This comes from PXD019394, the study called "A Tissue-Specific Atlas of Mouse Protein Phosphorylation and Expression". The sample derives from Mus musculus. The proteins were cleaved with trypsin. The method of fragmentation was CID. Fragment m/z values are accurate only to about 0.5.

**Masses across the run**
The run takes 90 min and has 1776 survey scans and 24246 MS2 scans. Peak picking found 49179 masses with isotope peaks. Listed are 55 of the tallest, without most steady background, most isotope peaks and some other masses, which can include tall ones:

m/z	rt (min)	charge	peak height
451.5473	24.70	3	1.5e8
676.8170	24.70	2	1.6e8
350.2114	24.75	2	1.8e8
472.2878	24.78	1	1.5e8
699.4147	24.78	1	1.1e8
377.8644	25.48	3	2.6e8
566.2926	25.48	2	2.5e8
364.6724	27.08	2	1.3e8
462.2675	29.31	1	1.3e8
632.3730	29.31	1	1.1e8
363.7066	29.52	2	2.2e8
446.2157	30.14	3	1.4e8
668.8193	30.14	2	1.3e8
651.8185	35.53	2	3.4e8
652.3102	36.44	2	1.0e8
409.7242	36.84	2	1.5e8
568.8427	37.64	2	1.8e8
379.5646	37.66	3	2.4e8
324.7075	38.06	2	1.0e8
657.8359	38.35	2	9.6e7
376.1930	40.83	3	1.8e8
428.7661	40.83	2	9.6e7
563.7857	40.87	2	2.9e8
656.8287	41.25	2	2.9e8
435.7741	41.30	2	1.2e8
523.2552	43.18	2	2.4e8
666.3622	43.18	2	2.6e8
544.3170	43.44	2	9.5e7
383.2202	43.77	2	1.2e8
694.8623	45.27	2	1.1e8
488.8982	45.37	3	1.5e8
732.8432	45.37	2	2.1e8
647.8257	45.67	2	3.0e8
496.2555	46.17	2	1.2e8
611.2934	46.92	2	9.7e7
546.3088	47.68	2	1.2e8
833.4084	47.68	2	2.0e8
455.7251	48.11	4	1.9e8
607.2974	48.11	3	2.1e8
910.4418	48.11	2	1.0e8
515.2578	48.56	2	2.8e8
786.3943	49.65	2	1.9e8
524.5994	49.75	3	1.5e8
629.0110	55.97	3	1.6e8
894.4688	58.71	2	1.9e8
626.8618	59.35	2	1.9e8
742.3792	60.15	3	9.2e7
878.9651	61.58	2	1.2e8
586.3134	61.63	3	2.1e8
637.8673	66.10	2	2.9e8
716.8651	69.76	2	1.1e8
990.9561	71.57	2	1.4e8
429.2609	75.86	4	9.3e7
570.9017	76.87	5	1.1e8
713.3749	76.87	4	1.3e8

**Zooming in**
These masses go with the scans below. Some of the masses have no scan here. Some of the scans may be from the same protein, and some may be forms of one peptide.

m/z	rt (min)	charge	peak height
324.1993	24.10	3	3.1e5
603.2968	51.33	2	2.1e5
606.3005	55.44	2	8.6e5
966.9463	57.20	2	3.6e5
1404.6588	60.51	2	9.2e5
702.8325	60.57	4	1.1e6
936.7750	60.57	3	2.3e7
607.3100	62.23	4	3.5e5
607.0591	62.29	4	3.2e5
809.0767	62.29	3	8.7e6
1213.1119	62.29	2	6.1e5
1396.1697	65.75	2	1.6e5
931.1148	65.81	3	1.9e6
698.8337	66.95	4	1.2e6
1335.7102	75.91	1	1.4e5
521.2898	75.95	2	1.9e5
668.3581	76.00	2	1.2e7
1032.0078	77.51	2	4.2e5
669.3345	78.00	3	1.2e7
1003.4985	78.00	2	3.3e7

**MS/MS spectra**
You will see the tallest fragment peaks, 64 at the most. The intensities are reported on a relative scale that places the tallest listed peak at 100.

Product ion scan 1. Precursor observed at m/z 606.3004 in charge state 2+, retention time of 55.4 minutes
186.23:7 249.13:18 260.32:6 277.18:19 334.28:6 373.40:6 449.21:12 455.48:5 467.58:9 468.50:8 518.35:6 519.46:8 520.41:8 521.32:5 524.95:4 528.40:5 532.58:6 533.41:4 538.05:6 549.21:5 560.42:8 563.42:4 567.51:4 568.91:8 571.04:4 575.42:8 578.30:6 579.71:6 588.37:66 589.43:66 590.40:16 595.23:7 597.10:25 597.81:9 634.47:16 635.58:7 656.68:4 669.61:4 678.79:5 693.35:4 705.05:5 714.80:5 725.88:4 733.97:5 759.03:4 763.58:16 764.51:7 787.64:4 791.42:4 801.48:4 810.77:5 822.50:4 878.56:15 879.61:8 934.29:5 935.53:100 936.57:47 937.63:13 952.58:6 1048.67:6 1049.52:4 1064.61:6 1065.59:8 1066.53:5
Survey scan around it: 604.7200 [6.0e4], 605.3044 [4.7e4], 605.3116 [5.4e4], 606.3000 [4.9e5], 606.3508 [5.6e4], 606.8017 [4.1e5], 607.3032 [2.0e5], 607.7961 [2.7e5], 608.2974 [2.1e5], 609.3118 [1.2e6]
Explained peaks:
a(2): 249.13
y(2): 260.32
b(2): 277.18
y(3): 373.40
b(3): 449.21
y(4): 520.41
b(4): 578.30
y(5): 634.47
y(5) iso1: 635.58
y(6): 763.58
y(6) iso1: 764.51
y(7): 935.53
y(7) iso1: 936.57
b(7): 952.58
y(8): 1064.61
b(8): 1065.59
b(8) iso1: 1066.53
Likeliest peptide: FED[Carbamidomethyl]ENFILK - favoured
From: Peptidyl-prolyl cis-trans isomerase A (Ppia, P17742), if the peptide is right

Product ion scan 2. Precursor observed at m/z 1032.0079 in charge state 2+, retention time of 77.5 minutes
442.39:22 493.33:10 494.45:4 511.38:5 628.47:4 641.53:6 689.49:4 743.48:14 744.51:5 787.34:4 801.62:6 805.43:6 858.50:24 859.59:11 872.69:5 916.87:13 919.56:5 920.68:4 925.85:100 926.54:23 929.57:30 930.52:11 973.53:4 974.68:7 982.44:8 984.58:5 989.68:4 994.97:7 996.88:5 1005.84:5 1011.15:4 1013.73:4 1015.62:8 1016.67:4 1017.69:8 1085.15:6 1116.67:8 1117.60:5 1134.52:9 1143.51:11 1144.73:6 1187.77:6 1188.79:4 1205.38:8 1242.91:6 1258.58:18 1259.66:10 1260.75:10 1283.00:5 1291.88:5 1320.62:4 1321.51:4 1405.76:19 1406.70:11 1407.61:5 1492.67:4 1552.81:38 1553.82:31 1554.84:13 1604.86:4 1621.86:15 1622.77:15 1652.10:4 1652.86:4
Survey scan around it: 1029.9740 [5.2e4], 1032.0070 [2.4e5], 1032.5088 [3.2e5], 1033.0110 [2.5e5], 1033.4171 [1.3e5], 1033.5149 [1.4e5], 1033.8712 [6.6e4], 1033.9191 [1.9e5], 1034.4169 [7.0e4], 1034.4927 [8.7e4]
Explained peaks:
y(4): 442.39
b(5)-H2O: 493.33
b(5): 511.38
b(6)-NH3: 641.53
y(6): 743.48
y(6) iso1: 744.51
b(7): 805.43
y(7): 858.50
y(7) iso1: 859.59
y(16) 2+: 925.85
y(8): 929.57
y(8) iso1: 930.52
b(9)-H2O: 1015.62
b(10)-H2O: 1116.67
y(10): 1143.51
b(11)-H2O: 1187.77
y(11): 1258.58
y(11) iso1: 1259.66
b(12): 1320.62
b(12) iso1: 1321.51
y(12): 1405.76
y(12) iso1: 1406.70
b(13): 1492.67
y(13): 1552.81
y(13) iso1: 1553.82
b(14)-NH3: 1604.86
b(14): 1621.86
b(14) iso1: 1622.77
Likeliest peptide: VNPTVFFDITADD[Carbamidomethyl]EPLGR - uncertain / VNPTVFFDITADDE[Carbamidomethyl]PLGR - outside chance
From: Peptidyl-prolyl cis-trans isomerase A (Ppia, P17742), if the peptide is right

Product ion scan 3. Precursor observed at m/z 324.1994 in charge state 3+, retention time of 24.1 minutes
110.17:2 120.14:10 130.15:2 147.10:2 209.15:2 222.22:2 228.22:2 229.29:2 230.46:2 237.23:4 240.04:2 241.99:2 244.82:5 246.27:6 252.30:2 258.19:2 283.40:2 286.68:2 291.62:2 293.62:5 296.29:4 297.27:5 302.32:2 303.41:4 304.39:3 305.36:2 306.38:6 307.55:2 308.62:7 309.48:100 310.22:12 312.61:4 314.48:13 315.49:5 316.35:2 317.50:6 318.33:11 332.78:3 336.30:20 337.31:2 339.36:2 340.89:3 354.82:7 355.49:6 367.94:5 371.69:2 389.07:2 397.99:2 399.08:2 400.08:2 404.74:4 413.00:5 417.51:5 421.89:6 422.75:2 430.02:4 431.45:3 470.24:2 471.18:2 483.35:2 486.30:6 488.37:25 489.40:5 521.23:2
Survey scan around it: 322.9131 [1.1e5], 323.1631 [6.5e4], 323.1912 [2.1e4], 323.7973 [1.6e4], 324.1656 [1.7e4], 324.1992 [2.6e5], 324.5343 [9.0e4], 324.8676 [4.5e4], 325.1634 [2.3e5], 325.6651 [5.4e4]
Explained peaks:
immonium F: 120.14
y(1): 147.10
b(2): 237.23
y(2): 246.27
y(5)-H2O 2+: 309.48
b(3): 336.30
y(3): 431.45
b(4): 483.35
y(4): 488.37
y(4) iso1: 489.40
Likeliest peptide: HVVFGK[Carbamidomethyl]VK - favoured
From: Peptidyl-prolyl cis-trans isomerase A (Ppia, P17742), if the peptide is right

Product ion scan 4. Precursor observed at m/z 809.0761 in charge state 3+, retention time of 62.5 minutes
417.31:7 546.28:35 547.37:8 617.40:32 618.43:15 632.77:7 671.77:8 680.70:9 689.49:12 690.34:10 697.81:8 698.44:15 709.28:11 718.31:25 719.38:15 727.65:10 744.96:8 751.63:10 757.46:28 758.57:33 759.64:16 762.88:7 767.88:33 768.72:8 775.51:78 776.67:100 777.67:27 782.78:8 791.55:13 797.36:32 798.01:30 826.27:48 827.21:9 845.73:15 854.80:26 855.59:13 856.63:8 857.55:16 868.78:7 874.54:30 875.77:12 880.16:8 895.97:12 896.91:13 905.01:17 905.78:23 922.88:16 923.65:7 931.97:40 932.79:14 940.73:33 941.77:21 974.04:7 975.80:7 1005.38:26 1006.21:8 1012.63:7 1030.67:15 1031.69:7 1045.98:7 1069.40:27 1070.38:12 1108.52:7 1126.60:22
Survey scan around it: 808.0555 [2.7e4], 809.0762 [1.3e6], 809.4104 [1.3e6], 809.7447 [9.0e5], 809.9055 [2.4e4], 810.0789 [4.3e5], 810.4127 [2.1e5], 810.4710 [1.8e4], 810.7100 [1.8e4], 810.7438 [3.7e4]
Explained peaks:
y(3): 417.31
y(4): 546.28
y(4) iso1: 547.37
y(5): 617.40
y(5) iso1: 618.43
b(13)-H2O 2+: 689.49
b(13) 2+: 698.44
y(14) 2+: 709.28
y(6): 718.31
y(6) iso1: 719.38
y(7)-H2O: 757.46
y(7): 775.51
b(15) 2+: 776.67
b(16) 2+: 826.27
b(17)-H2O 2+: 845.73
b(17) 2+: 854.80
y(8)-NH3: 857.55
y(8): 874.54
b(18) 2+: 905.01
b(19) 2+: 940.73
b(20) 2+: 1005.38
y(10)-H2O: 1012.63
y(10): 1030.67
y(10) iso1: 1031.69
b(21) 2+: 1069.40
b(10): 1108.52
Likeliest peptide: STEPC[Carbamidomethyl]AHLLVSSIGVVGTAEQNR - secure
From: D-dopachrome decarboxylase (Ddt, O35215)

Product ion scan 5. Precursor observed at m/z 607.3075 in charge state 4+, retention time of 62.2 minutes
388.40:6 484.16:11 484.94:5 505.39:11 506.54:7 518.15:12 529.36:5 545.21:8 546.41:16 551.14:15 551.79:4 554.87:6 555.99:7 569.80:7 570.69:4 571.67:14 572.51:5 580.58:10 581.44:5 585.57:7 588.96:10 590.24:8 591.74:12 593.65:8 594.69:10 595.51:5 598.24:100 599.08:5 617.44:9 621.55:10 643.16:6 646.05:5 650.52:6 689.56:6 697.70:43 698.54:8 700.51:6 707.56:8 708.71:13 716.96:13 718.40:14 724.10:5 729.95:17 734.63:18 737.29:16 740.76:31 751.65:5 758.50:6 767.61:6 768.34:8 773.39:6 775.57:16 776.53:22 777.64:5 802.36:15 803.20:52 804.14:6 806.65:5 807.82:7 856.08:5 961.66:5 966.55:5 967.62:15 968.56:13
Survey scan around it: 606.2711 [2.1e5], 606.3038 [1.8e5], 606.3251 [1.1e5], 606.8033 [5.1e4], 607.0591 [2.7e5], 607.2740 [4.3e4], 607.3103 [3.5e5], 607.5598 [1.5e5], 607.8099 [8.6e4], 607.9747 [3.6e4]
Explained peaks:
b(9) 2+: 505.39
y(4)-NH3: 529.36
y(4): 546.41
b(11) 2+: 598.24
y(5): 617.44
y(6): 718.40
y(21)-H2O 3+: 740.76
y(7)-NH3: 758.50
y(7): 775.57
b(15) 2+: 776.53
Likeliest peptide: STEPC[Carbamidomethyl]AHLLVSSIGVVGTAEQNR as its M+1 isotope - secure
From: D-dopachrome decarboxylase (Ddt, O35215)

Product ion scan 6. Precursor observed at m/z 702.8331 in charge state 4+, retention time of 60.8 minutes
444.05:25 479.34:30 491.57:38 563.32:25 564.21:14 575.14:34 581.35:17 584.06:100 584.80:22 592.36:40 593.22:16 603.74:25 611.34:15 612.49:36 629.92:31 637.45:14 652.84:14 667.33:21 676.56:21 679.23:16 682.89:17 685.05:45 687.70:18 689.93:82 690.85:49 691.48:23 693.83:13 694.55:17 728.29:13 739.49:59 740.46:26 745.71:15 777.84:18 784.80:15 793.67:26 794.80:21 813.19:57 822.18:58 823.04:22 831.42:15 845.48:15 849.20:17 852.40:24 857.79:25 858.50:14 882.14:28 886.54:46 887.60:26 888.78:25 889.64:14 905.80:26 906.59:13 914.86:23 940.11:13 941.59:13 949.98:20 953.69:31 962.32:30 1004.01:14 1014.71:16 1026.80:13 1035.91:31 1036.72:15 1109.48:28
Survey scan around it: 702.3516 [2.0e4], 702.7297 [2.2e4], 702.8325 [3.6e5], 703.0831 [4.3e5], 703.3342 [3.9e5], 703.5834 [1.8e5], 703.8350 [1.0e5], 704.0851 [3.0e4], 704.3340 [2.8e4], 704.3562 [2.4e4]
Explained peaks:
y(4): 479.34
b(10) 2+: 491.57
b(6): 563.32
b(12) 2+: 584.06
y(5): 592.36
y(5) iso1: 593.22
b(13) 2+: 612.49
b(7): 676.56
y(6): 739.49
y(6) iso1: 740.46
y(14) 2+: 793.67
y(15) 2+: 822.18
y(16) 2+: 857.79
y(7): 886.54
y(7) iso1: 887.60
y(18) 2+: 949.98
b(20) 2+: 962.32
y(8) or y(19)-H2O 2+: 1014.71
b(21) 2+: 1035.91
Likeliest peptide: HTGPGILSM[Oxidation]ANAGPNTN[Deamidated]GSQFFIC[Carbamidomethyl]TAK - probable / HTGPGILSM[Oxidation]ANAGPN[Deamidated]TNGSQFFIC[Carbamidomethyl]TAK - outside chance
From: Peptidyl-prolyl cis-trans isomerase A (Ppia, P17742)

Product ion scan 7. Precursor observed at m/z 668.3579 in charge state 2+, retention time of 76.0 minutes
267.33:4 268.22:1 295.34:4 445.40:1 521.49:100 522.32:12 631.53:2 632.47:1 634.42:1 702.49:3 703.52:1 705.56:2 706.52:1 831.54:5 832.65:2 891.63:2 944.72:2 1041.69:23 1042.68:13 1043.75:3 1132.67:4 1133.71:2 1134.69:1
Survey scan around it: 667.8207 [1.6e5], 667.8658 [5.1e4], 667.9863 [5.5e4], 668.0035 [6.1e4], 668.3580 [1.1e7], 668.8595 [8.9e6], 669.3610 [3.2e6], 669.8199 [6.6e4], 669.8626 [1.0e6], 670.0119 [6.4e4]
Explained peaks:
a(2): 267.33
b(2): 295.34
y(4): 445.40
y(9) 2+: 521.49
y(5): 631.53
y(5) iso1: 632.47
b(5): 634.42
y(6): 702.49
y(6) iso1: 703.52
b(6): 705.56
b(6) iso1: 706.52
y(7): 831.54
y(7) iso1: 832.65
b(7): 891.63
y(9): 1041.69
y(9) iso1: 1042.68
b(9): 1132.67
b(9) iso1: 1133.71
Likeliest peptide: FFPLEAWQIGK - secure
From: D-dopachrome decarboxylase (Ddt, O35215)

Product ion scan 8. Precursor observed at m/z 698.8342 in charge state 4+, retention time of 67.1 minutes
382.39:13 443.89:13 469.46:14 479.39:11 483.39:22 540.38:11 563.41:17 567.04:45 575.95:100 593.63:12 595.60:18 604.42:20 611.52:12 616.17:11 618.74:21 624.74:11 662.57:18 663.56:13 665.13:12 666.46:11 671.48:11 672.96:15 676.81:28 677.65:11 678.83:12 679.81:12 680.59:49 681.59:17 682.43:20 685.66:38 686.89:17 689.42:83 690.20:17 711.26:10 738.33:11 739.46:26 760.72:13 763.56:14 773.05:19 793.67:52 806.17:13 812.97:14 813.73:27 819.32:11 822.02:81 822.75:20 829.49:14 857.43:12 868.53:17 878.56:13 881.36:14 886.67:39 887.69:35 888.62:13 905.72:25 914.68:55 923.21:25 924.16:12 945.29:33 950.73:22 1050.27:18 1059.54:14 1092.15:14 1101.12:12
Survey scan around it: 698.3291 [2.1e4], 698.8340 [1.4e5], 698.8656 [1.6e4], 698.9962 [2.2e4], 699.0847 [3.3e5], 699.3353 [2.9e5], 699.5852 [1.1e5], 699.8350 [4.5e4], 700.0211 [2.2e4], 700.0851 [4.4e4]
Relative to scan 6, the neutral mass is about 16.00 Da lighter. Shared peaks include scan 6's b(6), y(4), y(6), y(7), y(14) 2+ and y(15) 2+. Moved by the same mass, divided by the ion's charge: scan 6's b(10) 2+ to 483.39, b(12) 2+ to 575.95, b(13) 2+ to 604.42.
Explained peaks:
b(8) 2+: 382.39
y(4): 479.39
b(10) 2+: 483.39
b(6): 563.41
b(12) 2+: 575.95
b(13) 2+: 604.42
y(6): 739.46
b(16) 2+: 760.72
b(8): 763.56
y(14) 2+: 793.67
y(15) 2+: 822.02
y(7): 886.67
y(17) 2+: 914.68
b(20)-H2O 2+: 945.29
b(22) 2+: 1101.12
Likeliest peptide: HTGPGILSMANAGPNTN[Deamidated]GSQFFIC[Carbamidomethyl]TAK - uncertain / HTGPGILSMANAGPN[Deamidated]TNGSQFFIC[Carbamidomethyl]TAK - outside chance / HTGPGILSMANAGPNTNGSQ[Deamidated]FFIC[Carbamidomethyl]TAK - outside chance
From: Peptidyl-prolyl cis-trans isomerase A (Ppia, P17742)

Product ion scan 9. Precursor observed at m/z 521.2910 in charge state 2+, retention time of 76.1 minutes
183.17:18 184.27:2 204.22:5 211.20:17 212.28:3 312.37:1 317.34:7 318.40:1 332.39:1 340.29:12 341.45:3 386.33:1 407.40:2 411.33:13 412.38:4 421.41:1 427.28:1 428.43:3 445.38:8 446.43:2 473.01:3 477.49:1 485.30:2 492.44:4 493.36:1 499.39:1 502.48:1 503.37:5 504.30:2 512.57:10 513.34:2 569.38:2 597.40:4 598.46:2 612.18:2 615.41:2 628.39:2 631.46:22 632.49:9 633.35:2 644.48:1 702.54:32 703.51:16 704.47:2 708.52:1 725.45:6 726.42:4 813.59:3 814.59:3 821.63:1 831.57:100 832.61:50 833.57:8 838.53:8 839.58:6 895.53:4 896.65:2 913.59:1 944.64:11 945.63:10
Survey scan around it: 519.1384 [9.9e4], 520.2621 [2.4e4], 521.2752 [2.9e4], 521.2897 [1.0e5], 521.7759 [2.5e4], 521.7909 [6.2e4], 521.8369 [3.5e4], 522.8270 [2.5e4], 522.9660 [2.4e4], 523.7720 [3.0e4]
Compared with scan 7, this peptide measures about 294.13 Da lighter. Shared peaks include that scan's y(4), y(5), y(6) and y(7). Moved by the same mass: that scan's b(5) to 340.29 (b(3) here), b(6) to 411.33 (b(4) here), b(7) to 597.40 (b(5) here), b(9) to 838.53 (b(7) here).
Explained peaks:
a(2): 183.17
y(2): 204.22
b(2): 211.20
y(3): 317.34
b(3): 340.29
b(4): 411.33
b(4) iso1: 412.38
y(4)-NH3: 428.43
y(4): 445.38
y(4) iso1: 446.43
y(8) 2+: 473.01
parent-H2O 2+: 512.57
a(5): 569.38
b(5): 597.40
y(5): 631.46
y(5) iso1: 632.49
y(6): 702.54
y(6) iso1: 703.51
b(6): 725.45
y(7)-H2O: 813.59
y(7)-NH3: 814.59
y(7): 831.57
y(7) iso1: 832.61
b(7): 838.53
b(7) iso1: 839.58
b(8): 895.53
b(8) iso1: 896.65
y(8): 944.64
Likeliest peptide: PLEAWQIGK - secure
From: D-dopachrome decarboxylase (Ddt, O35215)

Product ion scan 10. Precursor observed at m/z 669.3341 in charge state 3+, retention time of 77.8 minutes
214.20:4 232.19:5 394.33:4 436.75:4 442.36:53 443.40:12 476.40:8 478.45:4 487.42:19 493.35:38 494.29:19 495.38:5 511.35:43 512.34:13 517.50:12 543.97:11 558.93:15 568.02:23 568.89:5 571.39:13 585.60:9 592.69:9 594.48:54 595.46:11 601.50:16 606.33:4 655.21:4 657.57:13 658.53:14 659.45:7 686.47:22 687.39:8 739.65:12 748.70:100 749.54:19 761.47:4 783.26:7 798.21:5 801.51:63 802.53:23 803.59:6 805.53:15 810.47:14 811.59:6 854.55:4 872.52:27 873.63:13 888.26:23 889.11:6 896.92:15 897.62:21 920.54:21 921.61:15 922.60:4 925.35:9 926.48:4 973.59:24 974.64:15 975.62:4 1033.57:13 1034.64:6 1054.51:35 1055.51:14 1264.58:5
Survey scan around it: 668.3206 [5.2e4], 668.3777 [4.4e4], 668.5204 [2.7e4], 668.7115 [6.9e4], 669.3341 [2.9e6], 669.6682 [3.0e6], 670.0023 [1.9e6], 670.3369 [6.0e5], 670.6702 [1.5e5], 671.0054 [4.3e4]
Explained peaks:
y(2): 232.19
b(4)-H2O: 394.33
y(8) 2+: 436.75
y(4): 442.36
y(4) iso1: 443.40
y(9)-H2O 2+: 478.45
y(9) 2+: 487.42
b(5)-H2O: 493.35
b(5): 511.35
b(5) iso1: 512.34
b(9) 2+: 517.50
y(10) 2+: 543.97
b(10)-H2O 2+: 558.93
b(10) 2+: 568.02
y(5): 571.39
b(11)-H2O 2+: 594.48
y(11) 2+: 601.50
b(6): 658.53
b(6) iso1: 659.45
y(6): 686.47
y(6) iso1: 687.39
y(13)-H2O 2+: 739.65
y(13) 2+: 748.70
b(14) 2+: 783.26
y(14) 2+: 798.21
y(7): 801.51
y(7) iso1: 802.53
b(7): 805.53
y(8)-H2O: 854.55
y(8): 872.52
y(8) iso1: 873.63
b(16) 2+ or y(16)-H2O 2+: 888.26
y(16) 2+: 896.92
b(8): 920.54
b(8) iso1: 921.61
y(9): 973.59
y(9) iso1: 974.64
b(9): 1033.57
b(9) iso1: 1034.64
Likeliest peptide: VNPTVFFDITADDEPLGR - secure
From: Peptidyl-prolyl cis-trans isomerase A (Ppia, P17742)

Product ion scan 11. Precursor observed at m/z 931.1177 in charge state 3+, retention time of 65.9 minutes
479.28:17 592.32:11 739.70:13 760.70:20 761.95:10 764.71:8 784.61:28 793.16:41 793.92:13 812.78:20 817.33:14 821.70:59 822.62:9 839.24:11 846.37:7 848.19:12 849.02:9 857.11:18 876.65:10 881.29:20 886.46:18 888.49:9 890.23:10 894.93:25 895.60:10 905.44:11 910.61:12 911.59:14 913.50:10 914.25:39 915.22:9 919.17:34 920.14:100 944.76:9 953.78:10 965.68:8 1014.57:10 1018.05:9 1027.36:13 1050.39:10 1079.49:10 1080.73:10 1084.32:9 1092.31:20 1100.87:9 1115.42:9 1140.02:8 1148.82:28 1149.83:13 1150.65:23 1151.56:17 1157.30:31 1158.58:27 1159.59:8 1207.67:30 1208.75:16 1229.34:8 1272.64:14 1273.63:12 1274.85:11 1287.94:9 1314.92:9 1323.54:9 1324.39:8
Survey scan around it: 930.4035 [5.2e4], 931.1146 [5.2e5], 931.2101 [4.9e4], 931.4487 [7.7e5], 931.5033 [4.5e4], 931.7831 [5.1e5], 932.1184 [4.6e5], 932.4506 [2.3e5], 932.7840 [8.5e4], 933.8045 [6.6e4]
Against scan 6, the neutral mass is about 16.97 Da lighter. Shared peaks include that scan's y(4), y(5), y(7) and y(15) 2+. Shifted by that mass, divided by the ion's charge: that scan's b(20) 2+ to 953.78, b(21) 2+ to 1027.36.
Explained peaks:
y(4): 479.28
y(5): 592.32
b(16) 2+: 760.70
y(14) 2+: 793.16
y(15) 2+: 821.70
b(18) 2+: 846.37
y(16) 2+: 857.11
y(7): 886.46
y(17) 2+: 914.25
b(20) 2+: 953.78
b(10): 965.68
y(8): 1014.57
b(21)-H2O 2+: 1018.05
b(21) 2+: 1027.36
b(11): 1079.49
b(22) 2+: 1100.87
y(21) 2+: 1115.42
b(12): 1150.65
b(12) iso1: 1151.56
b(23) 2+: 1157.30
y(10): 1158.58
y(10) iso1: 1159.59
b(13): 1207.67
b(13) iso1: 1208.75
y(11): 1272.64
y(11) iso1: 1273.63
b(25) 2+: 1287.94
Likeliest peptide: HTGPGILSMANAGPNTNGSQFFIC[Carbamidomethyl]TAK - secure
From: Peptidyl-prolyl cis-trans isomerase A (Ppia, P17742)

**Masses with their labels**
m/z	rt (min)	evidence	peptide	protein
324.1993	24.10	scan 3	HVVFGK[Carbamidomethyl]VK (uncertain)	Ppia, if the peptide is right
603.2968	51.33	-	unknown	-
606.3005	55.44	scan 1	FED[Carbamidomethyl]ENFILK (uncertain)	Ppia, if the peptide is right
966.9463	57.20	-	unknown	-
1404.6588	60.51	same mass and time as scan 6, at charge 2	HTGPGILSM[Oxidation]ANAGPNTN[Deamidated]GSQFFIC[Carbamidomethyl]TAK (site uncertain)	Ppia
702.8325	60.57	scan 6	HTGPGILSM[Oxidation]ANAGPNTN[Deamidated]GSQFFIC[Carbamidomethyl]TAK (site uncertain)	Ppia
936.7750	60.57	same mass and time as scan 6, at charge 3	HTGPGILSM[Oxidation]ANAGPNTN[Deamidated]GSQFFIC[Carbamidomethyl]TAK (site uncertain)	Ppia
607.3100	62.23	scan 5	STEPC[Carbamidomethyl]AHLLVSSIGVVGTAEQNR as its M+1 isotope	Ddt
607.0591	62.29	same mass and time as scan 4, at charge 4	STEPC[Carbamidomethyl]AHLLVSSIGVVGTAEQNR	Ddt
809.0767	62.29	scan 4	STEPC[Carbamidomethyl]AHLLVSSIGVVGTAEQNR	Ddt
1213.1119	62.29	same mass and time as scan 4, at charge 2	STEPC[Carbamidomethyl]AHLLVSSIGVVGTAEQNR	Ddt
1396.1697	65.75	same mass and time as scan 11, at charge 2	HTGPGILSMANAGPNTNGSQFFIC[Carbamidomethyl]TAK	Ppia
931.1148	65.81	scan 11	HTGPGILSMANAGPNTNGSQFFIC[Carbamidomethyl]TAK	Ppia
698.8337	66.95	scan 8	HTGPGILSMANAGPNTN[Deamidated]GSQFFIC[Carbamidomethyl]TAK (site uncertain)	Ppia
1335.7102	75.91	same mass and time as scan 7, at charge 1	FFPLEAWQIGK	Ddt
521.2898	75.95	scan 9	PLEAWQIGK	Ddt
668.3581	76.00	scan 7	FFPLEAWQIGK	Ddt
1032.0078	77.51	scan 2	VNPTVFFDITADD[Carbamidomethyl]EPLGR (only a guess)	Ppia, if the peptide is right
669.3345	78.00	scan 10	VNPTVFFDITADDEPLGR	Ppia
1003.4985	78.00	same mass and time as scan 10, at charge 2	VNPTVFFDITADDEPLGR	Ppia

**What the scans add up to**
- Scans 4, 5, 7 and 9: 3 peptides of D-dopachrome decarboxylase (Ddt, O35215). These scans cover residues 53-75 and 100-110 of its 118 residues.
- Scans 6, 8, 10 and 11: 2 peptides of Peptidyl-prolyl cis-trans isomerase A (Ppia, P17742). These scans cover residues 2-19 and 92-118 of its 164 residues. Scans 1, 2 and 3 may belong here too.